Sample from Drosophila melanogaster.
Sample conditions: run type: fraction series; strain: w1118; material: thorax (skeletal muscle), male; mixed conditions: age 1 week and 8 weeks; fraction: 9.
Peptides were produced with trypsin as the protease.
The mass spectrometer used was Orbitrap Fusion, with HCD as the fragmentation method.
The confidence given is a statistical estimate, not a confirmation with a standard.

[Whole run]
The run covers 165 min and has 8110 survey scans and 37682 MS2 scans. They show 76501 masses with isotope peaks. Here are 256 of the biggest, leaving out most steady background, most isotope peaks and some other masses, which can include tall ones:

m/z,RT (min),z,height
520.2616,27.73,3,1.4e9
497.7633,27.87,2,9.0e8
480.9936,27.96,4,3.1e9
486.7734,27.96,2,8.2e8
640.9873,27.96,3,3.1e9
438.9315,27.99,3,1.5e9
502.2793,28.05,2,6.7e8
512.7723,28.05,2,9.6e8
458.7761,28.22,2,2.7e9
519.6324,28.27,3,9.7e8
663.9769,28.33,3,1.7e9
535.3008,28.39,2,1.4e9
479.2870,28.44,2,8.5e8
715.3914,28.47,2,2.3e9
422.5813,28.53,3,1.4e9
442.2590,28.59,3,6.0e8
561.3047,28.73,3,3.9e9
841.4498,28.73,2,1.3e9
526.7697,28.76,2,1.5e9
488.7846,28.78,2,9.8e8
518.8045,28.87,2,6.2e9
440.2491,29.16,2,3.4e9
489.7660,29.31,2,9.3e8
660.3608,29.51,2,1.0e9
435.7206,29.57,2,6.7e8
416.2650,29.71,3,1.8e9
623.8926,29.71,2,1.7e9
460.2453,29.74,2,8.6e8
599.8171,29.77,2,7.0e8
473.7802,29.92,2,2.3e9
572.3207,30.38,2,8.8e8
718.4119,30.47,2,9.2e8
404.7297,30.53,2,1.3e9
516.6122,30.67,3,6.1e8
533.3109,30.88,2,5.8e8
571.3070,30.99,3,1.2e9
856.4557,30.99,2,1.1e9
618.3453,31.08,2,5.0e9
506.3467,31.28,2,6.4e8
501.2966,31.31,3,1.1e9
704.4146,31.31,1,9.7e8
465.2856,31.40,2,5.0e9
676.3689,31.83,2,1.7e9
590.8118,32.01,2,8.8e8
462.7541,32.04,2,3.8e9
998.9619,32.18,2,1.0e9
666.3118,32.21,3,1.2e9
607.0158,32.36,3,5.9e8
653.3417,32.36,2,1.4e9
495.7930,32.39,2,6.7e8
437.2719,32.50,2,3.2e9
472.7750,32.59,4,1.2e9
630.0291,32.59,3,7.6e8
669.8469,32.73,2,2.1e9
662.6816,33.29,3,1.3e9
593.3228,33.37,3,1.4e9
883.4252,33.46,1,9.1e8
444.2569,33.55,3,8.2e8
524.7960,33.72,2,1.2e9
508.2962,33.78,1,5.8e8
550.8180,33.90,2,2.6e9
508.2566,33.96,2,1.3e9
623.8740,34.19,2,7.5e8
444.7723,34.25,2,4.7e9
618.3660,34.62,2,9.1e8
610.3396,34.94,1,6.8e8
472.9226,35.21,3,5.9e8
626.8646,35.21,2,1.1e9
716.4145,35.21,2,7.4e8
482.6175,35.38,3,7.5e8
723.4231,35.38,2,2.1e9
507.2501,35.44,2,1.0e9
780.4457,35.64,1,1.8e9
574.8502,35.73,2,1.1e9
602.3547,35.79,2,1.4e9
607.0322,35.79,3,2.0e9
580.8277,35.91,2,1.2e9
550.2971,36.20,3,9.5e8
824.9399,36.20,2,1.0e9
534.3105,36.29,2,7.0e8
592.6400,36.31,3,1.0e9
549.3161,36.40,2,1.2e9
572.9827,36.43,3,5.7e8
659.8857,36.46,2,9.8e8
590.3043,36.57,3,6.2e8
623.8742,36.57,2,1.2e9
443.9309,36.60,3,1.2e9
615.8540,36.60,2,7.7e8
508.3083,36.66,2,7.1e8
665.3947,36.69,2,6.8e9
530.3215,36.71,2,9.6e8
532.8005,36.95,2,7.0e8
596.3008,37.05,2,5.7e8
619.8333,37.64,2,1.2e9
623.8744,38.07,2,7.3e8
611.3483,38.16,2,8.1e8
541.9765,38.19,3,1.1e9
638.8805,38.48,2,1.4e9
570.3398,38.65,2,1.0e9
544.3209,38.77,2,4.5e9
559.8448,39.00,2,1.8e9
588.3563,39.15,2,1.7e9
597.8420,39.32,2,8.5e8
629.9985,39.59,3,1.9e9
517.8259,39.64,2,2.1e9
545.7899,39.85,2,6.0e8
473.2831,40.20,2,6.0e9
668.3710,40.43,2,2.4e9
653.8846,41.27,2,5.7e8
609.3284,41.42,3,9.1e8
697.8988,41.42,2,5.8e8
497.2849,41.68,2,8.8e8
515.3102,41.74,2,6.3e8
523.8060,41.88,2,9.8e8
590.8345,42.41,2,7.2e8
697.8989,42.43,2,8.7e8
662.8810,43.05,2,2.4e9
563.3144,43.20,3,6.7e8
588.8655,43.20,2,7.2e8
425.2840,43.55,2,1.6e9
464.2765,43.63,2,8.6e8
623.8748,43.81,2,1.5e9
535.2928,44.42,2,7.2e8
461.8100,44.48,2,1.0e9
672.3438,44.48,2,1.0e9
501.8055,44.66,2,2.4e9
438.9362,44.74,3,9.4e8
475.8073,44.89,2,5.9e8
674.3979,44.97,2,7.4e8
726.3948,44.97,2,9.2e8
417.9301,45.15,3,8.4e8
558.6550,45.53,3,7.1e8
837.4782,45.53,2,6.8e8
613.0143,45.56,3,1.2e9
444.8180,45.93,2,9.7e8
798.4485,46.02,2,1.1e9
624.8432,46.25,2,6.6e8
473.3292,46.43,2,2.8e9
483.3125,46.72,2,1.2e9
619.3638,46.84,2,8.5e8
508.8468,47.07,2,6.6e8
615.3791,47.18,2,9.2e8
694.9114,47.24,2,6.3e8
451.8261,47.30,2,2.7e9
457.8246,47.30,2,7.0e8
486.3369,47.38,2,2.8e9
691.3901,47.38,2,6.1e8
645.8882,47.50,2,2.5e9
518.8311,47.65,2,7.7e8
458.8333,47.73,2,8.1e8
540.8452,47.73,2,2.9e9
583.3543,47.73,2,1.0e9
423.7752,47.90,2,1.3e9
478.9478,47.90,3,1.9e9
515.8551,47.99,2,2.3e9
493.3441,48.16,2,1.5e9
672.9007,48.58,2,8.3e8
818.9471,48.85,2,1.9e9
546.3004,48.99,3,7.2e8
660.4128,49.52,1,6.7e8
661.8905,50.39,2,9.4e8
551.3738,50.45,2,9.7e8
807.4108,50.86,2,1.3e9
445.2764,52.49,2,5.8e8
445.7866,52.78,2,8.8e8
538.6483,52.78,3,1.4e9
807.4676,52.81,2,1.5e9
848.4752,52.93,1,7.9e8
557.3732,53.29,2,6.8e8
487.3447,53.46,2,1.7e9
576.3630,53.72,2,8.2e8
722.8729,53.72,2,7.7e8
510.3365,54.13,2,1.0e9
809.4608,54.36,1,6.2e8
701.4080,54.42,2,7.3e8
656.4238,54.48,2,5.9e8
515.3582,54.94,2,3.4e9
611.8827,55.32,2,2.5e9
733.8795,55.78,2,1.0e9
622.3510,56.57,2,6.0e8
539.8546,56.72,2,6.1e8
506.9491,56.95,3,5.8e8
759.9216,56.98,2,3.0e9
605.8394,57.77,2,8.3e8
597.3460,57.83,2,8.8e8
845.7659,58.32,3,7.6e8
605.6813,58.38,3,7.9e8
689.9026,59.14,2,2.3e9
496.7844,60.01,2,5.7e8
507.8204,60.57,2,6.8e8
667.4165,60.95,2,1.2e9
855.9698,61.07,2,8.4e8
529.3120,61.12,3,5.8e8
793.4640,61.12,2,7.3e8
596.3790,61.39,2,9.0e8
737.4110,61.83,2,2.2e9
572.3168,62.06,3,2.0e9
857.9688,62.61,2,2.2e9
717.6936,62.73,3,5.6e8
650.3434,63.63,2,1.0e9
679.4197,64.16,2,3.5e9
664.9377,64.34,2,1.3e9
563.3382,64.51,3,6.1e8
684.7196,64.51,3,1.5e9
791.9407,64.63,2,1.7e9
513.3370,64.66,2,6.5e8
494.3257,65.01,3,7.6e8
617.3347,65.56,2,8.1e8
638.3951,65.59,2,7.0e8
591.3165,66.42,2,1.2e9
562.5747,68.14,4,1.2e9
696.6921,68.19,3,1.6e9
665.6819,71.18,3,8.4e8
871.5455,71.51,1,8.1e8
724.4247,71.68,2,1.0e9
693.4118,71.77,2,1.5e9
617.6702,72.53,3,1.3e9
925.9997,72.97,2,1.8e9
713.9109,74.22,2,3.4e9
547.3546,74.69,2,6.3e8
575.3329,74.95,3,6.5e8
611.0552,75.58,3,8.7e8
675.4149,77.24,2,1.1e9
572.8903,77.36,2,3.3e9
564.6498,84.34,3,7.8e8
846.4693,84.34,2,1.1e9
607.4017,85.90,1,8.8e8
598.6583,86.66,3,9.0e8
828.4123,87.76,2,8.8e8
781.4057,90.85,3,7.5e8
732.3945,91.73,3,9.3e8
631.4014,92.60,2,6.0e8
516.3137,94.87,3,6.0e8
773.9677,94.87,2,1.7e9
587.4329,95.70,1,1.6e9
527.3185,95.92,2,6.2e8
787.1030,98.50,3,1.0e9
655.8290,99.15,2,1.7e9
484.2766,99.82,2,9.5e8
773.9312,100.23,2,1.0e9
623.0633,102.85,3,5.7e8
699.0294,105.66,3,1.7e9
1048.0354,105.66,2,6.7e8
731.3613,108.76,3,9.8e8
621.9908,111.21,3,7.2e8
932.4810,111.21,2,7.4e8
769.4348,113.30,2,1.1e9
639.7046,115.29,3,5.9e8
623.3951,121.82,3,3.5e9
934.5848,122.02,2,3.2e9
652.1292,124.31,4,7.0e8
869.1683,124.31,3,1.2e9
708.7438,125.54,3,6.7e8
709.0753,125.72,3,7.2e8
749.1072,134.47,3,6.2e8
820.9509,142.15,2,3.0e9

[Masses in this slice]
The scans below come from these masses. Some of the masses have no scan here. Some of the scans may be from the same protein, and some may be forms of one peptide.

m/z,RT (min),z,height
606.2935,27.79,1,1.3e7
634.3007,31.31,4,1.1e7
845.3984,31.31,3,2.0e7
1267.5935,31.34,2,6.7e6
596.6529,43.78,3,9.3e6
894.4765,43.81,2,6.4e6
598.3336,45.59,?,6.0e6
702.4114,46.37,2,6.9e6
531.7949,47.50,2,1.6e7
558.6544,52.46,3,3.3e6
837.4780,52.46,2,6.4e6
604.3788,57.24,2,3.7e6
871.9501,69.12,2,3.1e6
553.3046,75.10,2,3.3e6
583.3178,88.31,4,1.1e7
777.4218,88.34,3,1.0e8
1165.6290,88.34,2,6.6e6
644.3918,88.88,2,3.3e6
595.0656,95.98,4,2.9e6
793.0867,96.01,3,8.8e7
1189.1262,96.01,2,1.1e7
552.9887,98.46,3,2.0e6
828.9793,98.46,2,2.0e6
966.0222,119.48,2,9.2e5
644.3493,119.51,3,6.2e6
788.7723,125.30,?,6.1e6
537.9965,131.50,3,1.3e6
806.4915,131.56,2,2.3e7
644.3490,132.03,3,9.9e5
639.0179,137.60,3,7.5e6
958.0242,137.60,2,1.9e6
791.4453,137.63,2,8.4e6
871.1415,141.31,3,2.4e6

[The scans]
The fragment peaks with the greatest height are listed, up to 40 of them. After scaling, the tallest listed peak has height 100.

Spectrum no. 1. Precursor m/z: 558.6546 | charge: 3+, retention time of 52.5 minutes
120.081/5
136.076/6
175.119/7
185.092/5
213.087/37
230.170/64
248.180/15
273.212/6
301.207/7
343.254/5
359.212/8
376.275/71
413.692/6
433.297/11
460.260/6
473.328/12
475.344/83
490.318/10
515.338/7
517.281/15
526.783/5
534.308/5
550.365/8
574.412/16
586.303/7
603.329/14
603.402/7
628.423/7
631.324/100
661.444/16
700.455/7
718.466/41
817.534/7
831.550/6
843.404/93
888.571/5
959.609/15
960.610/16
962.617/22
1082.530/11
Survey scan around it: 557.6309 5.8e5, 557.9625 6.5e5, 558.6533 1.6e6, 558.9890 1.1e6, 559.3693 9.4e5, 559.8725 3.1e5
Suggested sequence: [TMT6plex]-ETGNPDIGSVVK[TMT6plex]
Confidence: 0.99
Protein: Transporter (List, A1ZBC7)
Annotation:
185.092  internal-PD-CO
213.087  internal-PD
230.170  whole tag
359.212  b1
376.275  y1
460.260  b2
475.344  y2
517.281  b3
574.412  y3
603.329  a4
631.324  b4
661.444  y4
700.455  y5-H2O
718.466  y5
831.550  y6
843.404  b6
1082.530  b9-H2O

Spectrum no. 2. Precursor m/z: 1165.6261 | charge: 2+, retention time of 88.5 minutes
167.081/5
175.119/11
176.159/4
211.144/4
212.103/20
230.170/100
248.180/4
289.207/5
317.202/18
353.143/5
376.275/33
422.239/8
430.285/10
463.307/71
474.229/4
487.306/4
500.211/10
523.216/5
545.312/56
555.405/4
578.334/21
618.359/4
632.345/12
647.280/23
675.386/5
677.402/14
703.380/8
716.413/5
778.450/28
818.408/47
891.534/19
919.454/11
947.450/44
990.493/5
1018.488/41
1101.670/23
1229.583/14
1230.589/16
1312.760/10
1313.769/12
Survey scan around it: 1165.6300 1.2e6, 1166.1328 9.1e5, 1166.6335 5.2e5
Suggested sequence: [TMT6plex]-SIDSADEAPNPLLTVDSK[TMT6plex]
Confidence: 0.99
Protein: Endoribonuclease Arlr (Arlr, Q9VZ49)
Annotation:
211.144  internal-PL
212.103  internal-PN
230.170  whole tag
289.207  a1
317.202  b1
376.275  y1
422.239  internal-PNPL
430.285  b2
463.307  y2
545.312  b3
578.334  y3
632.345  b4
675.386  a5
677.402  y4
703.380  b5
778.450  y5
818.408  b6
891.534  y6
919.454  a7
947.450  b7
990.493  a8
1018.488  b8
1101.670  y8
1229.583  b10
1230.589  b10 iso1
1312.760  y10
1313.769  y10 iso1

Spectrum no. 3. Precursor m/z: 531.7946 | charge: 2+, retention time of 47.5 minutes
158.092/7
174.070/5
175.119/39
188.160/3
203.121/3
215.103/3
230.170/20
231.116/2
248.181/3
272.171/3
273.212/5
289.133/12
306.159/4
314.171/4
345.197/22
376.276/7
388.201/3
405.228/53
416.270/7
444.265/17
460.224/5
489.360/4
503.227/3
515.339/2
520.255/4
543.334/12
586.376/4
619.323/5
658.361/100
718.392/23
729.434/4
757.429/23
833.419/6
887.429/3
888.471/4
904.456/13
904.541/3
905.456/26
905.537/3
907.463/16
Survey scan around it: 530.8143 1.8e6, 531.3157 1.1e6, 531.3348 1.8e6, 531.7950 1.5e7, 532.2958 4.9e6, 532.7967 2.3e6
Suggested sequence: [TMT6plex]-DVVDVMR
Confidence: 0.99
Protein: Xanthine dehydrogenase (ry, P10351)
Annotation:
158.092  y1-NH3
175.119  y1
203.121  internal-VM-CO
215.103  internal-VD
230.170  whole tag
231.116  internal-VM
289.133  y2-NH3
306.159  y2
314.171  internal-VVD
345.197  b1
388.201  y3-NH3
405.228  y3
416.270  a2
444.265  b2
503.227  y4-NH3
515.339  a3
520.255  y4
543.334  b3
619.323  y5
658.361  b4
718.392  y6
729.434  a5
757.429  b5
888.471  b6

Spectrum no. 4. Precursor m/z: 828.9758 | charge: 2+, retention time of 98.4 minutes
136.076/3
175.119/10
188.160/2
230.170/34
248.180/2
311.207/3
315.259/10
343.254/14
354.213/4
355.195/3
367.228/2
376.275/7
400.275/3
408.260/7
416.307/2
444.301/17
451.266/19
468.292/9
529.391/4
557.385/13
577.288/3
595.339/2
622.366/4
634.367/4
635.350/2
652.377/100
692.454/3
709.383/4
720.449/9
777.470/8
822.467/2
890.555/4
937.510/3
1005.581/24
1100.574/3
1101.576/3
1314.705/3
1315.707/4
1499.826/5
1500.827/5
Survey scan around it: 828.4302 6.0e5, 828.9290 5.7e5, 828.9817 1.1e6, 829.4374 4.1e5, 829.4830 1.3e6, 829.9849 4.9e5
Suggested sequence: [TMT6plex]-LTLYGLDPSPPVR
Confidence: 0.99
Protein: RE21095p (GstE6, Q7JZM3)
Annotation:
136.076  Y immonium
175.119  y1
230.170  whole tag
315.259  a1
343.254  b1
354.213  y3-NH3
416.307  a2
444.301  b2
451.266  y4-NH3
468.292  y4
529.391  a3
557.385  b3
634.367  y6-H2O
635.350  y6-NH3
652.377  y6
692.454  a4
720.449  b4
777.470  b5
890.555  b6
937.510  y9
1005.581  b7
1100.574  y10
1101.576  y10 iso1
1314.705  y12
1315.707  y12 iso1

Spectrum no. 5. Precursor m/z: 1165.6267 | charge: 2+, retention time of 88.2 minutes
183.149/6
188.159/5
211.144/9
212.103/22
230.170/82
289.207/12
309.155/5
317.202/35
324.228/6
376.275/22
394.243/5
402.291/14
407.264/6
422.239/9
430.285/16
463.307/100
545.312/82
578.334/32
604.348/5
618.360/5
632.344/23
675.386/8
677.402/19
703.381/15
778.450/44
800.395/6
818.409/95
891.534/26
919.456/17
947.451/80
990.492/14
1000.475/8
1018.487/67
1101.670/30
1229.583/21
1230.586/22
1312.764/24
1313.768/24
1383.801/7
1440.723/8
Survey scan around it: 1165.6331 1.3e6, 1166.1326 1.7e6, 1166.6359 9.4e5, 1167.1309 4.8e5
The same precursor as scan 2 and at about the same time. Shared peaks include that scan's y1, y2, y3, y4, y5, y6, y8 and y10.
Suggested sequence: [TMT6plex]-SIDSADEAPNPLLTVDSK[TMT6plex]
Confidence: 0.99
Protein: Endoribonuclease Arlr (Arlr, Q9VZ49)
Annotation:
183.149  internal-PL-CO
211.144  internal-PL
212.103  internal-PN
230.170  whole tag
289.207  a1
309.155  internal-PNP
317.202  b1
324.228  internal-PLL
376.275  y1
402.291  a2
422.239  internal-PNPL
430.285  b2
463.307  y2
545.312  b3
578.334  y3
604.348  a4
632.344  b4
675.386  a5
677.402  y4
703.381  b5
778.450  y5
800.395  b6-H2O
818.409  b6
891.534  y6
919.456  a7
947.451  b7
990.492  a8
1000.475  b8-H2O
1018.487  b8
1101.670  y8
1229.583  b10
1230.586  b10 iso1
1312.764  y10
1313.768  y10 iso1
1383.801  y11

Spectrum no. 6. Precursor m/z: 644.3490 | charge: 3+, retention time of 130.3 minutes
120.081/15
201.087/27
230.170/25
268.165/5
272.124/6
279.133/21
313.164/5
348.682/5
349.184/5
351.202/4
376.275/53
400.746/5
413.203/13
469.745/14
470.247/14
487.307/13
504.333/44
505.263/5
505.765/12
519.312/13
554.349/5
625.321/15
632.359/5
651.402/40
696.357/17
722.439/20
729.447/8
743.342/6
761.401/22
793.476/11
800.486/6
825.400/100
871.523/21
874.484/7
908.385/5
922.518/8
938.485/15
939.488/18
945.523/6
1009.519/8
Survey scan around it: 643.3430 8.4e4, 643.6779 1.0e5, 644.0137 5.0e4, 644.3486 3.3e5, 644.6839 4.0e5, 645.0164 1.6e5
Suggested sequence: [TMT6plex]-M[Oxidation]TFAEIAEAAFQK[TMT6plex]
Confidence: 0.99
Protein: Proton-coupled amino acid transporter-like protein pathetic (path, Q9VT04)
Annotation:
120.081  F immonium
201.087  internal-AE
230.170  whole tag
272.124  internal-AEA
376.275  y1
487.307  y2-NH3
504.333  y2
625.321  b3
632.359  b4-CH4SO
651.402  y3
696.357  b4
722.439  y4
761.401  b5-CH4SO
793.476  y5
825.400  b5
874.484  b6-CH4SO
922.518  y6
938.485  b6
945.523  b7-CH4SO
1009.519  b7

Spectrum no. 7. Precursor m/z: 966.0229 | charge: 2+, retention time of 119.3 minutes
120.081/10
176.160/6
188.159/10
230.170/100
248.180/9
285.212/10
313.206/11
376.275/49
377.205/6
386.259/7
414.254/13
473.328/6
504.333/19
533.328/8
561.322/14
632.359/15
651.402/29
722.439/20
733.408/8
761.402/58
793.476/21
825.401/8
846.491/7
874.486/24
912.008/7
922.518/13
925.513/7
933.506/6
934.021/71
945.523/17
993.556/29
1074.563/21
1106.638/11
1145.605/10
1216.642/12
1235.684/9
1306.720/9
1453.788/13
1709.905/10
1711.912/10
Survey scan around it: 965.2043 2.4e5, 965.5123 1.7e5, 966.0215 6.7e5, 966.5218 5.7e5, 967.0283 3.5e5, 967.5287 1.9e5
Same neutral mass as scan 6, in a different charge state, but 11 min earlier. The peaks in common include that scan's b5, y1, y2, y3, y4, y5 and y6.
Suggested sequence: [TMT6plex]-M[Oxidation]TFAEIAEAAFQK[TMT6plex]
Confidence: 0.99
Protein: Proton-coupled amino acid transporter-like protein pathetic (path, Q9VT04)
Annotation:
120.081  F immonium
230.170  whole tag
376.275  y1
377.205  b1
414.254  b2-CH4SO
504.333  y2
561.322  b3-CH4SO
632.359  b4-CH4SO
651.402  y3
722.439  y4
761.402  b5-CH4SO
793.476  y5
825.401  b5
874.486  b6-CH4SO
922.518  y6
934.021  parent-CH4SO++
945.523  b7-CH4SO
993.556  y7
1074.563  b8-CH4SO
1106.638  y8
1145.605  b9-CH4SO
1216.642  b10-CH4SO
1235.684  y9
1306.720  y10
1453.788  y11

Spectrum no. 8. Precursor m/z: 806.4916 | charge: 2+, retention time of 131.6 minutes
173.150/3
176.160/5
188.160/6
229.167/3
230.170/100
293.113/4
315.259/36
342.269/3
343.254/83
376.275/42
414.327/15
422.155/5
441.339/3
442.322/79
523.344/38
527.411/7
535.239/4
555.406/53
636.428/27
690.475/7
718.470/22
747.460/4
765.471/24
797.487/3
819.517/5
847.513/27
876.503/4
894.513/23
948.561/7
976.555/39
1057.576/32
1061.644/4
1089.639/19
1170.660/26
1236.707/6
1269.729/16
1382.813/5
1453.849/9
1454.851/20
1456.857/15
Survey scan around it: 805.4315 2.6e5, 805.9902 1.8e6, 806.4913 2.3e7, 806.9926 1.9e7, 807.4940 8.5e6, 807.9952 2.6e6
Suggested sequence: [TMT6plex]-LVLYEELFK[TMT6plex]
Confidence: 0.99
Protein: nucleoside diphosphate phosphatase (NTPase, M9PBV2)
Annotation:
230.170  whole tag
293.113  internal-YE
315.259  a1
343.254  b1
376.275  y1
414.327  a2
422.155  internal-YEE
442.322  b2
523.344  y2
527.411  a3
535.239  internal-LYEE
555.406  b3
636.428  y3
690.475  a4
718.470  b4
747.460  y4-H2O
765.471  y4
797.487  parent-H2O++
819.517  a5
847.513  b5
876.503  y5-H2O
894.513  y5
948.561  a6
976.555  b6
1057.576  y6
1061.644  a7
1089.639  b7
1170.660  y7
1236.707  b8
1269.729  y8

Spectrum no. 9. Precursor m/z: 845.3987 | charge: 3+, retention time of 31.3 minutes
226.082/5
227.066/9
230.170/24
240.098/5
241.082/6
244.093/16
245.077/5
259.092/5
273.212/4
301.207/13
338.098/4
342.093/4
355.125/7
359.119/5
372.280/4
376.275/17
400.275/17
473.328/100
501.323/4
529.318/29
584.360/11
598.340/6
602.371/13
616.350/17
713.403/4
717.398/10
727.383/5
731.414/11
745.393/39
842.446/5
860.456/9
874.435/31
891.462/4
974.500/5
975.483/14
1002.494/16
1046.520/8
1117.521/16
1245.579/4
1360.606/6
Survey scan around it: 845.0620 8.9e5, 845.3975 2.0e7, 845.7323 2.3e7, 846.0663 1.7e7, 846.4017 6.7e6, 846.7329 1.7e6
Suggested sequence: [TMT6plex]-AVESEEQDQDQADEEEPK[TMT6plex]
Confidence: 0.99
Protein: Aspartyl beta-hydroxylase, isoform L (Asph, A0A0B4KFS5)
Annotation:
227.066  internal-DE-H2O
230.170  whole tag
241.082  internal-EE-H2O
244.093  internal-QD
245.077  internal-DE
259.092  internal-EE
273.212  a1
301.207  b1
359.119  internal-DQD
372.280  a2
376.275  y1
400.275  b2
473.328  y2
501.323  a3
529.318  b3
584.360  y3-H2O
598.340  b4-H2O
602.371  y3
616.350  b4
713.403  y4-H2O
717.398  a5
727.383  b5-H2O
731.414  y4
745.393  b5
842.446  y5-H2O
860.456  y5
874.435  b6
974.500  a7
975.483  y6
1002.494  b7
1046.520  y7
1117.521  b8
1245.579  b9
1360.606  b10

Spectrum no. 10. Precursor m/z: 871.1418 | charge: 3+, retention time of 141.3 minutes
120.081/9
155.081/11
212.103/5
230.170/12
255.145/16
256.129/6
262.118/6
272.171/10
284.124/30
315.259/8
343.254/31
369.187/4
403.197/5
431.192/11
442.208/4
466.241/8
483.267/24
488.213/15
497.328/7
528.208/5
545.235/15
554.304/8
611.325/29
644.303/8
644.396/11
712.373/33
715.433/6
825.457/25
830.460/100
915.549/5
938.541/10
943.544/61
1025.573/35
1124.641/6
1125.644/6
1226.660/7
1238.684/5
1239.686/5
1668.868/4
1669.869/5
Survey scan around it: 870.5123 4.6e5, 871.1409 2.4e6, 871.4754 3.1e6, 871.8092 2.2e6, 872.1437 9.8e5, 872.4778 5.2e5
Suggested sequence: [TMT6plex]-LPGFADIPGEFNVSLLTGAPNPR
Confidence: 0.99
Protein: Xanthine dehydrogenase (ry, P10351)
Annotation:
120.081  F immonium
155.081  internal-PG
212.103  internal-PN
230.170  whole tag
255.145  y2-NH3
262.118  internal-FN
272.171  y2
284.124  internal-PGE
315.259  a1
343.254  b1
369.187  y3-NH3
431.192  internal-PGEF
466.241  y4-NH3
483.267  y4
488.213  internal-PGFAD
497.328  b3
545.235  internal-PGEFN
554.304  y5
611.325  y6
644.303  internal-PGEFNV
644.396  b4
712.373  y7
715.433  b5
825.457  y8
830.460  b6
915.549  a7
938.541  y9
943.544  b7
1025.573  y10
1124.641  y11
1125.644  y11 iso1
1226.660  b10
1238.684  y12
1239.686  y12 iso1
1668.868  y16
1669.869  y16 iso1

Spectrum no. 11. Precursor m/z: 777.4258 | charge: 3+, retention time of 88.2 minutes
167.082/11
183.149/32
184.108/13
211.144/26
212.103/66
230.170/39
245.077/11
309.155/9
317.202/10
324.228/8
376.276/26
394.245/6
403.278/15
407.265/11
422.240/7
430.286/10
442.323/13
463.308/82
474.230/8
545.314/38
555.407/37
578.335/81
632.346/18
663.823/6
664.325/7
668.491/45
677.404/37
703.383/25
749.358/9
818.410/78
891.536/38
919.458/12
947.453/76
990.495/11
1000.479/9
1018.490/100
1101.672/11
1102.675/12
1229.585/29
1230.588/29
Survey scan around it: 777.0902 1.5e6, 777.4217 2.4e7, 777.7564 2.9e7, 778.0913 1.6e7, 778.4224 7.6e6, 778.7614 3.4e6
The same neutral mass as scan 5, at another charge and at about the same time. Shared peaks include scan 5's b8, b10, y1, y2, y3, y4, y6 and y8.
Suggested sequence: [TMT6plex]-SIDSADEAPNPLLTVDSK[TMT6plex]
Confidence: 0.90
Protein: Endoribonuclease Arlr (Arlr, Q9VZ49)
Annotation:
183.149  internal-PL-CO
184.108  internal-PN-CO
211.144  internal-PL
212.103  internal-PN
230.170  whole tag
245.077  internal-DE
309.155  internal-PNP
317.202  b1
324.228  internal-PLL
376.276  y1
422.240  internal-PNPL
430.286  b2
463.308  y2
545.314  b3
578.335  y3
632.346  b4
677.404  y4
703.383  b5
818.410  b6
891.536  y6
919.458  a7
947.453  b7
990.495  a8
1000.479  b8-H2O
1018.490  b8
1101.672  y8
1102.675  y8 iso1
1229.585  b10
1230.588  b10 iso1

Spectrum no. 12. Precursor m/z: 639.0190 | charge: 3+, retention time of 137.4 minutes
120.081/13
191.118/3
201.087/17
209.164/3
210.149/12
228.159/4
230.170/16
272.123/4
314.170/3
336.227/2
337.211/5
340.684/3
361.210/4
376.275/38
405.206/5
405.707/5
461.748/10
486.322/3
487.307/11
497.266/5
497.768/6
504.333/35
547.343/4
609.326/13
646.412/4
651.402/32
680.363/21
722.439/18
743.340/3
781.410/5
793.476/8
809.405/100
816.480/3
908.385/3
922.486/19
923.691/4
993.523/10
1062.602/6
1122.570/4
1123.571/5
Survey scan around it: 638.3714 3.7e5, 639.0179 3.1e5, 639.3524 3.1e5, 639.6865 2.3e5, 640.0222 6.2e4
Relative to scan 6, the neutral mass is about 15.99 Da lighter. Recurring here: scan 6's y1, y2, y3, y4 and y5. Moved by the same mass: that scan's b3 to 609.326, b4 to 680.363, b5 to 809.405, b6 to 922.486, b7 to 993.523.
Suggested sequence: [TMT6plex]-MTFAEIAEAAFQK[TMT6plex]
Confidence: 0.99
Protein: Proton-coupled amino acid transporter-like protein pathetic (path, Q9VT04)
Annotation:
120.081  F immonium
201.087  internal-AE
230.170  whole tag
272.123  internal-AEA
314.170  internal-AEI
361.210  b1
376.275  y1
486.322  y2-H2O
487.307  y2-NH3
504.333  y2
609.326  b3
651.402  y3
680.363  b4
722.439  y4
781.410  a5
793.476  y5
809.405  b5
922.486  b6
993.523  b7
1122.570  b8
1123.571  b8 iso1

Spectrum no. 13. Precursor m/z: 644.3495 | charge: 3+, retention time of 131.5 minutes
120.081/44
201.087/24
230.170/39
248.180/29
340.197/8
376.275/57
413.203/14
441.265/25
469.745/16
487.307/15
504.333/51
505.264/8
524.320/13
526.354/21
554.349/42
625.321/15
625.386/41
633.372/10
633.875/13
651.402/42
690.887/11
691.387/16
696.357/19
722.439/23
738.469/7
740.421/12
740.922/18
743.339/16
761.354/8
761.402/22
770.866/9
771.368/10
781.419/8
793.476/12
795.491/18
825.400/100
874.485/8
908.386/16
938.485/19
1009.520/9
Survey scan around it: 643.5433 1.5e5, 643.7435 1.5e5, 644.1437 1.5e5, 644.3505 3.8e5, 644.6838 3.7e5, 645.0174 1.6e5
Same precursor as scan 6. Shared peaks include scan 6's b5, b6, b7, y1, y2, y3, y4 and y5.
Suggested sequence: [TMT6plex]-M[Oxidation]TFAEIAEAAFQK[TMT6plex]
Confidence: 0.99
Protein: Proton-coupled amino acid transporter-like protein pathetic (path, Q9VT04)
Annotation:
120.081  F immonium
201.087  internal-AE
230.170  whole tag
376.275  y1
487.307  y2-NH3
504.333  y2
625.321  b3
651.402  y3
696.357  b4
722.439  y4
761.402  b5-CH4SO
793.476  y5
825.400  b5
874.485  b6-CH4SO
938.485  b6
1009.520  b7

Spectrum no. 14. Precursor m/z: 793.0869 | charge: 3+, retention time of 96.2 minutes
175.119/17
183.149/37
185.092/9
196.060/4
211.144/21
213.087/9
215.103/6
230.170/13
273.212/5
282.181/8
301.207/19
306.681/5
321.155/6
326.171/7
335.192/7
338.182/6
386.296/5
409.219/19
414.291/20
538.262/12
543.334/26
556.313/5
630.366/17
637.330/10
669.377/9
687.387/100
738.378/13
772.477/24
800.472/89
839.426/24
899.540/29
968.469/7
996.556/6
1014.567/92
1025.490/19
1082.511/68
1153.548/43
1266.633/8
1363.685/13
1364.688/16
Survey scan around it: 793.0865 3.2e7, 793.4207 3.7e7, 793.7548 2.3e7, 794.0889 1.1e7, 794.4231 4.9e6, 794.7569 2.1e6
Suggested sequence: [TMT6plex]-AIESGLVDPLAGGETTVEAYR
Confidence: 0.99
Protein: nucleoside diphosphate phosphatase (NTPase, M9PBV2)
Annotation:
175.119  y1
183.149  internal-PL-CO
185.092  internal-DP-CO
211.144  internal-PL
213.087  internal-DP
215.103  internal-VD
230.170  whole tag
273.212  a1
282.181  internal-PLA
301.207  b1
321.155  y2-NH3
326.171  internal-DPL
338.182  y2
386.296  a2
409.219  y3
414.291  b2
538.262  y4
543.334  b3
630.366  b4
637.330  y5
669.377  b5-H2O
687.387  b5
738.378  y6
772.477  a6
800.472  b6
839.426  y7
899.540  b7
968.469  y8
996.556  b8-H2O
1014.567  b8
1025.490  y9
1082.511  y10
1153.548  y11
1266.633  y12
1363.685  y13
1364.688  y13 iso1

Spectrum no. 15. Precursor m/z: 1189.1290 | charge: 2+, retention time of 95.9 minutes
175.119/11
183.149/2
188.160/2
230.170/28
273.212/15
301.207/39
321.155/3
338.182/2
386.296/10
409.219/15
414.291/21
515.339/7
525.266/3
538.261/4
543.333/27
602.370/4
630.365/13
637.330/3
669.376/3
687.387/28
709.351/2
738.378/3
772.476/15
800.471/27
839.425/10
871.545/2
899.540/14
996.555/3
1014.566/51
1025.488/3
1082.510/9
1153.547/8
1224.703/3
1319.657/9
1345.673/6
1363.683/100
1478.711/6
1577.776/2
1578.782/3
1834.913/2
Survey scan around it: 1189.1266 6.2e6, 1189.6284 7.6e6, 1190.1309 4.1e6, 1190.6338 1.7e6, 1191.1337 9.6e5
Same neutral mass as scan 14, in a different charge state and at about the same time. Shared peaks include that scan's y4, y5, y6, y7, y9, y10, y11 and y13.
Suggested sequence: [TMT6plex]-AIESGLVDPLAGGETTVEAYR
Confidence: 0.99
Protein: nucleoside diphosphate phosphatase (NTPase, M9PBV2)
Annotation:
175.119  y1
230.170  whole tag
273.212  a1
301.207  b1
321.155  y2-NH3
338.182  y2
386.296  a2
409.219  y3
414.291  b2
515.339  a3
525.266  internal-PLAGGE
538.261  y4
543.333  b3
602.370  a4
630.365  b4
637.330  y5
669.376  b5-H2O
687.387  b5
738.378  y6
772.476  a6
800.471  b6
839.425  y7
871.545  a7
899.540  b7
996.555  b8-H2O
1014.566  b8
1025.488  y9
1082.510  y10
1153.547  y11
1224.703  b10
1345.673  y13-H2O
1363.683  y13
1478.711  y14
1577.776  y15
1578.782  y15 iso1
1834.913  y18

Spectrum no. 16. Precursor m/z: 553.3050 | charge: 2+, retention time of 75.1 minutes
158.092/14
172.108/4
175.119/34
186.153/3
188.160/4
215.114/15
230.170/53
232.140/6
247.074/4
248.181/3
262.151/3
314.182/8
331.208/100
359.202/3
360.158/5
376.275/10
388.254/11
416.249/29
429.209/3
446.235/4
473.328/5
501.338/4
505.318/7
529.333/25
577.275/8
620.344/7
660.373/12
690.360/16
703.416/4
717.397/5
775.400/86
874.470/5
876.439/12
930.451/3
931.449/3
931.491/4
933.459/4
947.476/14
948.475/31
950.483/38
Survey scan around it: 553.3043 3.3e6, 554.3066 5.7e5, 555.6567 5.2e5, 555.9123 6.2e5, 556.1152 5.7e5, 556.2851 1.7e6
Suggested sequence: [TMT6plex]-WIMDVGR
Confidence: 0.99
Protein: Fatty acyl-CoA reductase (CG30427-RC, D9PTW2)
Annotation:
158.092  y1-NH3
175.119  y1
215.114  y2-NH3
230.170  whole tag
232.140  y2
247.074  internal-MD
314.182  y3-NH3
331.208  y3
360.158  internal-IMD
388.254  a1
416.249  b1
429.209  y4-NH3
446.235  y4
501.338  a2
529.333  b2
577.275  y5
660.373  b3
690.360  y6
775.400  b4
874.470  b5
931.491  b6

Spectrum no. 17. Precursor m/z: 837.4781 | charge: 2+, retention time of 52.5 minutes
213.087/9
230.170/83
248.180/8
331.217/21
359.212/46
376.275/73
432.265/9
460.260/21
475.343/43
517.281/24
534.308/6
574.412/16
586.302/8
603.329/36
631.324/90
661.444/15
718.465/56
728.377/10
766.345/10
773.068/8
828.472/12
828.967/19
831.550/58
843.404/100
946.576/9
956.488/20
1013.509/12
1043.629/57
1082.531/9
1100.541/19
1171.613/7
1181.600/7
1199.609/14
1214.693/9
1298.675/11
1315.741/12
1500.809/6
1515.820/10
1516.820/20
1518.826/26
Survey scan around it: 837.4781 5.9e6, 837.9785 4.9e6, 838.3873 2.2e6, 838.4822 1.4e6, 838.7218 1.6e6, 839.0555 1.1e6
Same neutral mass as scan 1, at another charge and at about the same time. Recurring here: scan 1's b4, b6, y1, y2, y3, y4, y5 and y6.
Suggested sequence: [TMT6plex]-ETGNPDIGSVVK[TMT6plex]
Confidence: 0.99
Protein: Transporter (List, A1ZBC7)
Annotation:
213.087  internal-PD
230.170  whole tag
331.217  a1
359.212  b1
376.275  y1
432.265  a2
460.260  b2
475.343  y2
517.281  b3
574.412  y3
603.329  a4
631.324  b4
661.444  y4
718.465  y5
728.377  b5
828.472  parent-H2O++
828.967  parent-NH3++
831.550  y6
843.404  b6
946.576  y7
956.488  b7
1013.509  b8
1043.629  y8
1082.531  b9-H2O
1100.541  b9
1171.613  a10
1181.600  b10-H2O
1199.609  b10
1214.693  y10
1298.675  b11
1315.741  y11

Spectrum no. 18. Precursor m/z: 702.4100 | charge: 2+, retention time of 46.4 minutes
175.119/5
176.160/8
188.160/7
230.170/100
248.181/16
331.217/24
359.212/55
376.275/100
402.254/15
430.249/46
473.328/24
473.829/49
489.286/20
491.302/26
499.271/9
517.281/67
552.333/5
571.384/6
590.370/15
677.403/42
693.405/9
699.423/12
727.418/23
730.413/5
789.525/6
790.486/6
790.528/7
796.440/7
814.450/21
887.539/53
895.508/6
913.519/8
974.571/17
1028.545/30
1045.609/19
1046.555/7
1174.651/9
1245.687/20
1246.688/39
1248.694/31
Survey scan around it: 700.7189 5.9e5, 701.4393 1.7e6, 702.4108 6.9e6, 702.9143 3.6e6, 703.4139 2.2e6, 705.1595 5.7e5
Suggested sequence: [TMT6plex]-EASPISVDK[TMT6plex]
Confidence: 0.99
Protein: RE68649p (Dmel\CG14966, Q9VZT2)
Annotation:
230.170  whole tag
331.217  a1
359.212  b1
376.275  y1
402.254  a2
430.249  b2
489.286  a3
491.302  y2
499.271  b3-H2O
517.281  b3
590.370  y3
677.403  y4
693.405  parent-H2O++
699.423  a5
727.418  b5
790.486  y5
796.440  b6-H2O
814.450  b6
887.539  y6
895.508  b7-H2O
913.519  b7
974.571  y7
1028.545  b8
1045.609  y8

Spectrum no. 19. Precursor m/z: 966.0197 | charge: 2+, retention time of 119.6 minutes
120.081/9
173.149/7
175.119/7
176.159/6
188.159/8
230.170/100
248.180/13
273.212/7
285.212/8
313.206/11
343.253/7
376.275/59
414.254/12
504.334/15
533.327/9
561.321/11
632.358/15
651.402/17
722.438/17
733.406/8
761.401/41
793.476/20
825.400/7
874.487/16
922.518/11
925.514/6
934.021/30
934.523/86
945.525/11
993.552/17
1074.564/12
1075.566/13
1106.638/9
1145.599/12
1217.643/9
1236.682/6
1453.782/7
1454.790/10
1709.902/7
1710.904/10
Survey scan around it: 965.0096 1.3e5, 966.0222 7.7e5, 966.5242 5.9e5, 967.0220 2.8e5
Same neutral mass as scan 6, at another charge, but 11 min earlier. The peaks in common include that scan's b5, y1, y2, y3, y4, y5 and y6.
Suggested sequence: [TMT6plex]-M[Oxidation]TFAEIAEAAFQK[TMT6plex]
Confidence: 0.99
Protein: Proton-coupled amino acid transporter-like protein pathetic (path, Q9VT04)
Annotation:
120.081  F immonium
230.170  whole tag
376.275  y1
414.254  b2-CH4SO
504.334  y2
561.321  b3-CH4SO
632.358  b4-CH4SO
651.402  y3
722.438  y4
761.401  b5-CH4SO
793.476  y5
825.400  b5
874.487  b6-CH4SO
922.518  y6
934.021  parent-CH4SO++
945.525  b7-CH4SO
993.552  y7
1074.564  b8-CH4SO
1075.566  b8-CH4SO iso1
1106.638  y8
1145.599  b9-CH4SO
1453.782  y11
1454.790  y11 iso1

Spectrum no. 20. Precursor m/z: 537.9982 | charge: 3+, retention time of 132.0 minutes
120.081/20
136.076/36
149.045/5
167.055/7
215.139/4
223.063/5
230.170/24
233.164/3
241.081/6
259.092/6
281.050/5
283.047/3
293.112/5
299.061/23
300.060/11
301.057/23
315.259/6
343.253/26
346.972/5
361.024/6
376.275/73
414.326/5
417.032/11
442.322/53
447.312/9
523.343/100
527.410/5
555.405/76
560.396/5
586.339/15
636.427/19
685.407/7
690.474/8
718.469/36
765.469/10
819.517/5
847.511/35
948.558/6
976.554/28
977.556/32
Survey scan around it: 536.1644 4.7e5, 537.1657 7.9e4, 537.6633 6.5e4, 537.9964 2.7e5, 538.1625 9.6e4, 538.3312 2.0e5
The same neutral mass as scan 8, in a different charge state and at about the same time. The peaks in common include that scan's b3, b4, b5, b6, y1, y2, y3 and y4.
Suggested sequence: [TMT6plex]-LVLYEELFK[TMT6plex]
Confidence: 0.99
Protein: nucleoside diphosphate phosphatase (NTPase, M9PBV2)
Annotation:
120.081  F immonium
136.076  Y immonium
230.170  whole tag
241.081  internal-EE-H2O
259.092  internal-EE
293.112  internal-YE
315.259  a1
343.253  b1
376.275  y1
414.326  a2
442.322  b2
523.343  y2
527.410  a3
555.405  b3
636.427  y3
690.474  a4
718.469  b4
765.469  y4
819.517  a5
847.511  b5
948.558  a6
976.554  b6
977.556  b6 iso1

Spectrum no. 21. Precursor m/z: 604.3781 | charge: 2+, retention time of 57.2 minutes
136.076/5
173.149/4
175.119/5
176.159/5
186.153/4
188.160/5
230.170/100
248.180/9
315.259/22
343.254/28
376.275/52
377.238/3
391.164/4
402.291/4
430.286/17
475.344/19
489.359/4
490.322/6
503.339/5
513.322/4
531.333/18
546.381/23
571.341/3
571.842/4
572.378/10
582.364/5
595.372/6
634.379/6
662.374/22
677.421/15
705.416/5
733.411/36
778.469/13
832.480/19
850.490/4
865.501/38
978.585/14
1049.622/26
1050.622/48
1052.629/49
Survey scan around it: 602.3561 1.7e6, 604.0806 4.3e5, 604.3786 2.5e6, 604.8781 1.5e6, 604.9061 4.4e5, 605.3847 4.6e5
Suggested sequence: [TMT6plex]-LSTMAVK[TMT6plex]
Confidence: 0.99
Protein: Venom dipeptidyl peptidase 4 (ome, A2RVG6)
Annotation:
230.170  whole tag
315.259  a1
343.254  b1
376.275  y1
391.164  internal-STMA
402.291  a2
430.286  b2
475.344  y2
503.339  a3
513.322  b3-H2O
531.333  b3
546.381  y3
595.372  parent-H2O++
634.379  a4
662.374  b4
677.421  y4
705.416  a5
733.411  b5
778.469  y5
832.480  b6
865.501  y6

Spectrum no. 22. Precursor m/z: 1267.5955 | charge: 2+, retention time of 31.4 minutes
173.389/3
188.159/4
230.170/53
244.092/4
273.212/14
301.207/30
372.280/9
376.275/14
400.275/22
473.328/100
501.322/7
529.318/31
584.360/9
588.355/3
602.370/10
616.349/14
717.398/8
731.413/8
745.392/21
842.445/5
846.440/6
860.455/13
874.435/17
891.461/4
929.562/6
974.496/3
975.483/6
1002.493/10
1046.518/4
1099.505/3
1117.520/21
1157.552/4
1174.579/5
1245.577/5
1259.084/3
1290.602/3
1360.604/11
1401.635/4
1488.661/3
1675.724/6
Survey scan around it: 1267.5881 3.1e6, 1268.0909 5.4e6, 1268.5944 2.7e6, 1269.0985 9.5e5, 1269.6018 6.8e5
Same neutral mass as scan 9, in a different charge state and at about the same time. Shared peaks include scan 9's b10, y1, y2, y3, y4, y5, y6 and y7.
Suggested sequence: [TMT6plex]-AVESEEQDQDQADEEEPK[TMT6plex]
Confidence: 0.99
Protein: Aspartyl beta-hydroxylase, isoform L (Asph, A0A0B4KFS5)
Annotation:
230.170  whole tag
244.092  internal-QD
273.212  a1
301.207  b1
372.280  a2
376.275  y1
400.275  b2
473.328  y2
501.322  a3
529.318  b3
584.360  y3-H2O
588.355  a4
602.370  y3
616.349  b4
717.398  a5
731.413  y4
745.392  b5
842.445  y5-H2O
846.440  a6
860.455  y5
874.435  b6
974.496  a7
975.483  y6
1002.493  b7
1046.518  y7
1099.505  b8-H2O
1117.520  b8
1157.552  y8-NH3
1174.579  y8
1245.577  b9
1259.084  parent-NH3++
1360.604  b10
1488.661  b11

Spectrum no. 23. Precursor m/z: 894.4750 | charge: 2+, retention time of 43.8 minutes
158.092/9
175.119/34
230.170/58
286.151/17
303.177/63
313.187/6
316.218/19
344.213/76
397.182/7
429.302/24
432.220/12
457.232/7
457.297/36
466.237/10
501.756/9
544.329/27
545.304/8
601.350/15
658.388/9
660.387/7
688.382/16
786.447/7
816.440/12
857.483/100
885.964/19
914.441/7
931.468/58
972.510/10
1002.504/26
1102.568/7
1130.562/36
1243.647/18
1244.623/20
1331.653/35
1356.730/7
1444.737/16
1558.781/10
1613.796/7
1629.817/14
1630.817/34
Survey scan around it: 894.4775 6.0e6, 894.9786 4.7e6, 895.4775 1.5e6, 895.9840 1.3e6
Suggested sequence: [TMT6plex]-NLSGSQDAQLIEQR
Confidence: 0.99
Protein: Uncharacterized protein, isoform C (Dmel\CG14434, X2JAQ5)
Annotation:
158.092  y1-NH3
175.119  y1
230.170  whole tag
286.151  y2-NH3
303.177  y2
313.187  internal-AQL
316.218  a1
344.213  b1
429.302  a2
432.220  y3
457.297  b2
544.329  b3
545.304  y4
601.350  b4
658.388  y5
660.387  a5
688.382  b5
786.447  y6
816.440  b6
857.483  y7
885.964  parent-NH3++
914.441  b7-NH3
931.468  b7
972.510  y8
1002.504  b8
1102.568  a9
1130.562  b9
1243.647  b10
1244.623  y11
1331.653  y12
1356.730  b11
1444.737  y13

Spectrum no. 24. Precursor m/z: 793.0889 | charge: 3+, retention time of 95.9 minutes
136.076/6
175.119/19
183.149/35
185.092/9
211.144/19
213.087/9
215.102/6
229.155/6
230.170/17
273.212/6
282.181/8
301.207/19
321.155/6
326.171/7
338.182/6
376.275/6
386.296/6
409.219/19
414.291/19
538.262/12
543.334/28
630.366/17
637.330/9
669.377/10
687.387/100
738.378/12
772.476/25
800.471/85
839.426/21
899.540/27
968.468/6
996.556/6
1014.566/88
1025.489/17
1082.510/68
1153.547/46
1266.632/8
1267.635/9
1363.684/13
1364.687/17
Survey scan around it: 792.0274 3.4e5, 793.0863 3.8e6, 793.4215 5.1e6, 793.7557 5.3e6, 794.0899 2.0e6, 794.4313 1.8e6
Same neutral mass as scan 15, at another charge and at about the same time. The peaks in common include that scan's y4, y5, y6, y7, y9, y10, y11 and y13.
Suggested sequence: [TMT6plex]-AIESGLVDPLAGGETTVEAYR
Confidence: 0.99
Protein: nucleoside diphosphate phosphatase (NTPase, M9PBV2)
Annotation:
136.076  Y immonium
175.119  y1
183.149  internal-PL-CO
185.092  internal-DP-CO
211.144  internal-PL
213.087  internal-DP
215.102  internal-VD
230.170  whole tag
273.212  a1
282.181  internal-PLA
301.207  b1
321.155  y2-NH3
326.171  internal-DPL
338.182  y2
386.296  a2
409.219  y3
414.291  b2
538.262  y4
543.334  b3
630.366  b4
637.330  y5
669.377  b5-H2O
687.387  b5
738.378  y6
772.476  a6
800.471  b6
839.426  y7
899.540  b7
968.468  y8
996.556  b8-H2O
1014.566  b8
1025.489  y9
1082.510  y10
1153.547  y11
1266.632  y12
1267.635  y12 iso1
1363.684  y13
1364.687  y13 iso1

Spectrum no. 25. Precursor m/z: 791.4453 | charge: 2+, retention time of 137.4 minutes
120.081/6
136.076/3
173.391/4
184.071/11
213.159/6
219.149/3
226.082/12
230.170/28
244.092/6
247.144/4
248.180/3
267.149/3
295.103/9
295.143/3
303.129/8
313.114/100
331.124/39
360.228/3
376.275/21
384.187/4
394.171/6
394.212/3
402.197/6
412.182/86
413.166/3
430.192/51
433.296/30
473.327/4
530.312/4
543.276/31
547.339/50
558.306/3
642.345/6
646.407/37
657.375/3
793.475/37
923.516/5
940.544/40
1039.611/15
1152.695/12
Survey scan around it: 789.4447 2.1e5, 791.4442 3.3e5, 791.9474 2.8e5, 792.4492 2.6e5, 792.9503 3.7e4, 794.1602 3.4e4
Suggested sequence: [Acetyl]-SNSVLVFFVNGK[TMT6plex]
Confidence: 0.99
Protein: Xanthine dehydrogenase (ry, P10351)
Annotation:
120.081  F immonium
213.159  internal-VL
219.149  internal-VF-CO
226.082  b2-H2O
230.170  whole tag
244.092  b2
247.144  internal-VF
267.149  internal-FF-CO
295.143  internal-FF
303.129  a3
313.114  b3-H2O
331.124  b3
360.228  internal-LVF
376.275  y1
394.212  internal-VFF
402.197  a4
412.182  b4-H2O
413.166  b4-NH3
430.192  b4
433.296  y2
530.312  y3-NH3
543.276  b5
547.339  y3
642.345  b6
646.407  y4
793.475  y5
923.516  y6-NH3
940.544  y6
1039.611  y7
1152.695  y8

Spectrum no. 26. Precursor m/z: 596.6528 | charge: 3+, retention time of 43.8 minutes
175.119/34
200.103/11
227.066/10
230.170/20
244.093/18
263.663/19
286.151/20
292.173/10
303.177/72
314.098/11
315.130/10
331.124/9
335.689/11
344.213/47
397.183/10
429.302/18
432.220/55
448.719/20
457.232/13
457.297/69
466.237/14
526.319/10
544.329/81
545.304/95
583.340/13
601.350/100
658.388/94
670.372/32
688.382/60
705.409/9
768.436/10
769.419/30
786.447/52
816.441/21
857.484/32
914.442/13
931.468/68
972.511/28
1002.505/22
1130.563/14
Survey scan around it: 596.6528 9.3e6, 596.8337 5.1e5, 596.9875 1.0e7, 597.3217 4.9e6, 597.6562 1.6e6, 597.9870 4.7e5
The same neutral mass as scan 23, in a different charge state and at about the same time. Shared peaks include scan 23's y1, y2, y3, y4, y5, y6, y7 and y8.
Suggested sequence: [TMT6plex]-NLSGSQDAQLIEQR
Confidence: 0.99
Protein: Uncharacterized protein, isoform C (Dmel\CG14434, X2JAQ5)
Annotation:
175.119  y1
200.103  internal-AQ
230.170  whole tag
244.093  internal-QD
286.151  y2-NH3
303.177  y2
315.130  internal-QDA
331.124  internal-SQD
344.213  b1
429.302  a2
432.220  y3
457.297  b2
526.319  b3-H2O
544.329  b3
545.304  y4
583.340  b4-H2O
601.350  b4
658.388  y5
670.372  b5-H2O
688.382  b5
768.436  y6-H2O
769.419  y6-NH3
786.447  y6
816.441  b6
857.484  y7
914.442  b7-NH3
931.468  b7
972.511  y8
1002.505  b8
1130.563  b9

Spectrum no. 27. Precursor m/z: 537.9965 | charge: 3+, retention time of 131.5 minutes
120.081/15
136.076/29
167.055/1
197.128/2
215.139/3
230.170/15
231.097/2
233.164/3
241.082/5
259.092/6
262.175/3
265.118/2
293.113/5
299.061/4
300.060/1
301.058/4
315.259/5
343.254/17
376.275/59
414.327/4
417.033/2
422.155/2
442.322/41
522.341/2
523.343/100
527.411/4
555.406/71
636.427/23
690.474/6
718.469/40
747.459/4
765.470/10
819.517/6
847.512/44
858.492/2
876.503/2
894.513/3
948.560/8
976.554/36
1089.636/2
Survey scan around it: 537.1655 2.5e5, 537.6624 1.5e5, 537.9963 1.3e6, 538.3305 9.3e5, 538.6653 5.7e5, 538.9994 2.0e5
Same neutral mass as scan 8, in a different charge state and at about the same time. The peaks in common include scan 8's b5, b6, b7, y1, y2, y3, y4 and y5.
Suggested sequence: [TMT6plex]-LVLYEELFK[TMT6plex]
Confidence: 0.99
Protein: nucleoside diphosphate phosphatase (NTPase, M9PBV2)
Annotation:
120.081  F immonium
136.076  Y immonium
230.170  whole tag
231.097  internal-EE-CO
241.082  internal-EE-H2O
259.092  internal-EE
262.175  y2++
265.118  internal-YE-CO
293.113  internal-YE
315.259  a1
343.254  b1
376.275  y1
414.327  a2
422.155  internal-YEE
442.322  b2
523.343  y2
527.411  a3
555.406  b3
636.427  y3
690.474  a4
718.469  b4
747.459  y4-H2O
765.470  y4
819.517  a5
847.512  b5
876.503  y5-H2O
894.513  y5
948.560  a6
976.554  b6
1089.636  b7

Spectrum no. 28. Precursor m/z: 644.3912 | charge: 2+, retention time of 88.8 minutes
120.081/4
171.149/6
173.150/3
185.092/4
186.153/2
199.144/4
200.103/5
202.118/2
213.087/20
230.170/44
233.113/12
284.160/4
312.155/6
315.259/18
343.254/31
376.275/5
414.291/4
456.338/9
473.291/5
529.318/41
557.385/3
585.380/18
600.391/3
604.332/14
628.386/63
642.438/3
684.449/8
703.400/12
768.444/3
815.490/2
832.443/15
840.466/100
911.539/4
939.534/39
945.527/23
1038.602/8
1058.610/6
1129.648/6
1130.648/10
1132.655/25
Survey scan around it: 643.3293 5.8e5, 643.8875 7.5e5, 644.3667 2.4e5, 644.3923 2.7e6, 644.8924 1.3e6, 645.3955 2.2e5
Suggested sequence: [TMT6plex]-LIEPFQRR
Confidence: 0.25
Protein: Globin 2 (glob2, Q4V6L1), if the peptide is right
Annotation:
120.081  F immonium
230.170  whole tag
315.259  a1
343.254  b1
456.338  b2
557.385  a3
585.380  b3
703.400  y5
832.443  y6
945.527  y7

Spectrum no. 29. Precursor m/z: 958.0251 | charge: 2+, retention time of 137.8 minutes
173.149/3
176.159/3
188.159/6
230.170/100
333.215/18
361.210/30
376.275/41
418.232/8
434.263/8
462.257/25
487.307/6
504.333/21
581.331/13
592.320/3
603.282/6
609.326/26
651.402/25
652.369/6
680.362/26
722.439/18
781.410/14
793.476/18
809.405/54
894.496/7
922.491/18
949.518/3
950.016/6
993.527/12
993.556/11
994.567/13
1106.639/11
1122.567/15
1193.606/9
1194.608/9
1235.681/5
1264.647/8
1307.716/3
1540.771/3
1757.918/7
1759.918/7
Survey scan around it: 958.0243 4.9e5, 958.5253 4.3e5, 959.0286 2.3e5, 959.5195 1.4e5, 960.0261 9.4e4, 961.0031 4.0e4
Same neutral mass as scan 12, at another charge and at about the same time. Recurring here: that scan's b6, b7, b8, y1, y2, y3, y4 and y5.
Suggested sequence: [TMT6plex]-MTFAEIAEAAFQK[TMT6plex]
Confidence: 0.99
Protein: Proton-coupled amino acid transporter-like protein pathetic (path, Q9VT04)
Annotation:
230.170  whole tag
333.215  a1
361.210  b1
376.275  y1
434.263  a2
462.257  b2
487.307  y2-NH3
504.333  y2
581.331  a3
609.326  b3
651.402  y3
652.369  a4
680.362  b4
722.439  y4
781.410  a5
793.476  y5
809.405  b5
894.496  a6
922.491  b6
993.527  b7
993.556  y7
994.567  y7 iso1
1106.639  y8
1122.567  b8
1193.606  b9
1194.608  b9 iso1
1235.681  y9
1264.647  b10

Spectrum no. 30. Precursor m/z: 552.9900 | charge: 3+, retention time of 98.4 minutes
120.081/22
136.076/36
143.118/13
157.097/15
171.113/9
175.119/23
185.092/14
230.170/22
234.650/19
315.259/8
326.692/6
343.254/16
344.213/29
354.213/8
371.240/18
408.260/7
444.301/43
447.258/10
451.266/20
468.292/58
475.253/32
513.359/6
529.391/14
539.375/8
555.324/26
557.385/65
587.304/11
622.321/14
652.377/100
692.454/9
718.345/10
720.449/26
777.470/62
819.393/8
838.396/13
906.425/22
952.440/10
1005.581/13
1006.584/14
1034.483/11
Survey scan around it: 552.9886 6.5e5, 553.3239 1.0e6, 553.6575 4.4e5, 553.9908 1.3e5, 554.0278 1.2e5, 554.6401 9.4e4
Same neutral mass as scan 4, in a different charge state and at about the same time. Recurring here: that scan's b2, b3, b4, b5, b7, y1, y4 and y6.
Suggested sequence: [TMT6plex]-LTLYGLDPSPPVR
Confidence: 0.99
Protein: RE21095p (GstE6, Q7JZM3)
Annotation:
136.076  Y immonium
143.118  internal-GL-CO
157.097  internal-PS-CO
171.113  internal-GL
175.119  y1
185.092  internal-PS
230.170  whole tag
234.650  y4++
315.259  a1
326.692  y6++
343.254  b1
354.213  y3-NH3
371.240  y3
444.301  b2
447.258  internal-LYGL
451.266  y4-NH3
468.292  y4
529.391  a3
539.375  b3-H2O
555.324  y5
557.385  b3
652.377  y6
692.454  a4
720.449  b4
777.470  b5
1005.581  b7
1006.584  b7 iso1

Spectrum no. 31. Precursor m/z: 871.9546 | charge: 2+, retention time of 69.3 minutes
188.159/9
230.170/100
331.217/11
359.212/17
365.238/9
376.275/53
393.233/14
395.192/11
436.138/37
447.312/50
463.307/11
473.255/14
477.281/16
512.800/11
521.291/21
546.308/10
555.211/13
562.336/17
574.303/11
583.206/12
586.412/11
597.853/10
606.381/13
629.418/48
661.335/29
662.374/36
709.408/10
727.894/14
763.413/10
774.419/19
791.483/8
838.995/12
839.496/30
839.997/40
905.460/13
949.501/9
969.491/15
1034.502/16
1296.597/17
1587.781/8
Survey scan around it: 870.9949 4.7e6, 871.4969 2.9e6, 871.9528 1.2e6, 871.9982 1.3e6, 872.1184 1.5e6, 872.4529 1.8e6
Suggested sequence: [TMT6plex]-ENTSIMEFDAK[TMT6plex]
Confidence: 0.99
Protein: Venom dipeptidyl peptidase 4 (ome, A2RVG6)
Annotation:
230.170  whole tag
331.217  a1
359.212  b1
376.275  y1
447.312  y2
473.255  b2
546.308  a3
562.336  y3
574.303  b3
661.335  b4
709.408  y4
774.419  b5
905.460  b6
969.491  y6
1034.502  b7
1296.597  b9

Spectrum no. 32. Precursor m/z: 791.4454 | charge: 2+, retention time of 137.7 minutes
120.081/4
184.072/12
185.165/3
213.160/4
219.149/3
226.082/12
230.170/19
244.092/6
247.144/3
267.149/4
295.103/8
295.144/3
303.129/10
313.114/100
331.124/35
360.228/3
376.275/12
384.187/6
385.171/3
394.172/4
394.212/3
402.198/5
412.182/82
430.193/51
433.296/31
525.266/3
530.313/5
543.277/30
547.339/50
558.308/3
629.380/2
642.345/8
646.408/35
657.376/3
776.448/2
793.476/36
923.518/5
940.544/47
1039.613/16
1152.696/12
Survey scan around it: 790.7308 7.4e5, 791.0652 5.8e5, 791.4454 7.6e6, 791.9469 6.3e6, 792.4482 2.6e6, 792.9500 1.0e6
The same precursor as scan 25 and at about the same time. Recurring here: scan 25's y1, y2, y3, y4, y5, y6, y7 and y8.
Suggested sequence: [Acetyl]-SNSVLVFFVNGK[TMT6plex]
Confidence: 0.99
Protein: Xanthine dehydrogenase (ry, P10351)
Annotation:
120.081  F immonium
185.165  internal-VL-CO
213.160  internal-VL
219.149  internal-VF-CO
226.082  b2-H2O
230.170  whole tag
244.092  b2
247.144  internal-VF
267.149  internal-FF-CO
295.144  internal-FF
303.129  a3
313.114  b3-H2O
331.124  b3
360.228  internal-LVF
376.275  y1
394.212  internal-VFF
402.198  a4
412.182  b4-H2O
430.193  b4
433.296  y2
525.266  b5-H2O
530.313  y3-NH3
543.277  b5
547.339  y3
629.380  y4-NH3
642.345  b6
646.408  y4
776.448  y5-NH3
793.476  y5
923.518  y6-NH3
940.544  y6
1039.613  y7
1152.696  y8

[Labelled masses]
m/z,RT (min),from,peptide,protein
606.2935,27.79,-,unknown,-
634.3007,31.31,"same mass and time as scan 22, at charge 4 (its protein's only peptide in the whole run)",[TMT6plex]-AVESEEQDQDQADEEEPK[TMT6plex],Asph (rests on one peptide)
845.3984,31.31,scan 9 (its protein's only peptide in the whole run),[TMT6plex]-AVESEEQDQDQADEEEPK[TMT6plex],Asph (rests on one peptide)
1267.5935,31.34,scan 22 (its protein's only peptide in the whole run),[TMT6plex]-AVESEEQDQDQADEEEPK[TMT6plex],Asph (rests on one peptide)
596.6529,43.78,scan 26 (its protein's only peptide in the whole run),[TMT6plex]-NLSGSQDAQLIEQR,"Uncharacterized protein, isoform C (X2JAQ5) (rests on one peptide)"
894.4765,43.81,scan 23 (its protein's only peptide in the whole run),[TMT6plex]-NLSGSQDAQLIEQR,"Uncharacterized protein, isoform C (X2JAQ5) (rests on one peptide)"
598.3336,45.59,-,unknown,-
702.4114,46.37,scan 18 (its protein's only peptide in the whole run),[TMT6plex]-EASPISVDK[TMT6plex],RE68649p (Q9VZT2) (rests on one peptide)
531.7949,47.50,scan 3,[TMT6plex]-DVVDVMR,ry
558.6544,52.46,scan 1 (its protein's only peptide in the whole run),[TMT6plex]-ETGNPDIGSVVK[TMT6plex],List (rests on one peptide)
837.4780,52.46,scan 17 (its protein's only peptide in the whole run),[TMT6plex]-ETGNPDIGSVVK[TMT6plex],List (rests on one peptide)
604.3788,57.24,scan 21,[TMT6plex]-LSTMAVK[TMT6plex],ome
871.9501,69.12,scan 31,[TMT6plex]-ENTSIMEFDAK[TMT6plex],ome
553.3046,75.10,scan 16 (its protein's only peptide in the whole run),[TMT6plex]-WIMDVGR,Fatty acyl-CoA reductase (D9PTW2) (rests on one peptide)
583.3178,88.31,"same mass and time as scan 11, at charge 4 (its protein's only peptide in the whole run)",[TMT6plex]-SIDSADEAPNPLLTVDSK[TMT6plex],Arlr (rests on one peptide)
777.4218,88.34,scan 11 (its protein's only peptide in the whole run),[TMT6plex]-SIDSADEAPNPLLTVDSK[TMT6plex],Arlr (rests on one peptide)
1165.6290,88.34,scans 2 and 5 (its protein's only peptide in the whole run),[TMT6plex]-SIDSADEAPNPLLTVDSK[TMT6plex],Arlr (rests on one peptide)
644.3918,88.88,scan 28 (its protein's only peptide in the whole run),[TMT6plex]-LIEPFQRR (only a guess),"glob2, if the peptide is right (rests on one peptide)"
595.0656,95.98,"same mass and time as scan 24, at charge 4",[TMT6plex]-AIESGLVDPLAGGETTVEAYR,NTPase
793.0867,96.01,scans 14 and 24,[TMT6plex]-AIESGLVDPLAGGETTVEAYR,NTPase
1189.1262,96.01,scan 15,[TMT6plex]-AIESGLVDPLAGGETTVEAYR,NTPase
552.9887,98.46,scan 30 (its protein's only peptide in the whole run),[TMT6plex]-LTLYGLDPSPPVR,GstE6 (rests on one peptide)
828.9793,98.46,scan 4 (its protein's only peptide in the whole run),[TMT6plex]-LTLYGLDPSPPVR,GstE6 (rests on one peptide)
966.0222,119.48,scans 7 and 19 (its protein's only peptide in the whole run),[TMT6plex]-M[Oxidation]TFAEIAEAAFQK[TMT6plex],path (rests on one peptide)
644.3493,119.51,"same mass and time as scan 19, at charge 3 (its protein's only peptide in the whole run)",[TMT6plex]-M[Oxidation]TFAEIAEAAFQK[TMT6plex],path (rests on one peptide)
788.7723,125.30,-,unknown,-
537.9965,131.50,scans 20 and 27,[TMT6plex]-LVLYEELFK[TMT6plex],NTPase
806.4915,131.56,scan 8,[TMT6plex]-LVLYEELFK[TMT6plex],NTPase
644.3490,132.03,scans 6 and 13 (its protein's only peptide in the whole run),[TMT6plex]-M[Oxidation]TFAEIAEAAFQK[TMT6plex],path (rests on one peptide)
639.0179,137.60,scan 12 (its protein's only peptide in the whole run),[TMT6plex]-MTFAEIAEAAFQK[TMT6plex],path (rests on one peptide)
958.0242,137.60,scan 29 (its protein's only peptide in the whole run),[TMT6plex]-MTFAEIAEAAFQK[TMT6plex],path (rests on one peptide)
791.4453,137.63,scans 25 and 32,[Acetyl]-SNSVLVFFVNGK[TMT6plex],ry
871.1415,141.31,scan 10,[TMT6plex]-LPGFADIPGEFNVSLLTGAPNPR,ry

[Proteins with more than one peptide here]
- Scans 3, 10, 25 and 32: 3 peptides of Xanthine dehydrogenase (ry, P10351). These scans cover residues 2-13, 942-948 and 1235-1257 of its 1335 residues.
- Scans 8, 14, 15, 20, 24 and 27: 2 peptides of nucleoside diphosphate phosphatase (NTPase, M9PBV2). These scans cover residues 169-177 and 433-453 of its 524 residues.
- Scans 21 and 31: 2 peptides of Venom dipeptidyl peptidase 4 (ome, A2RVG6). These scans cover residues 337-347 and 957-963 of its 1040 residues.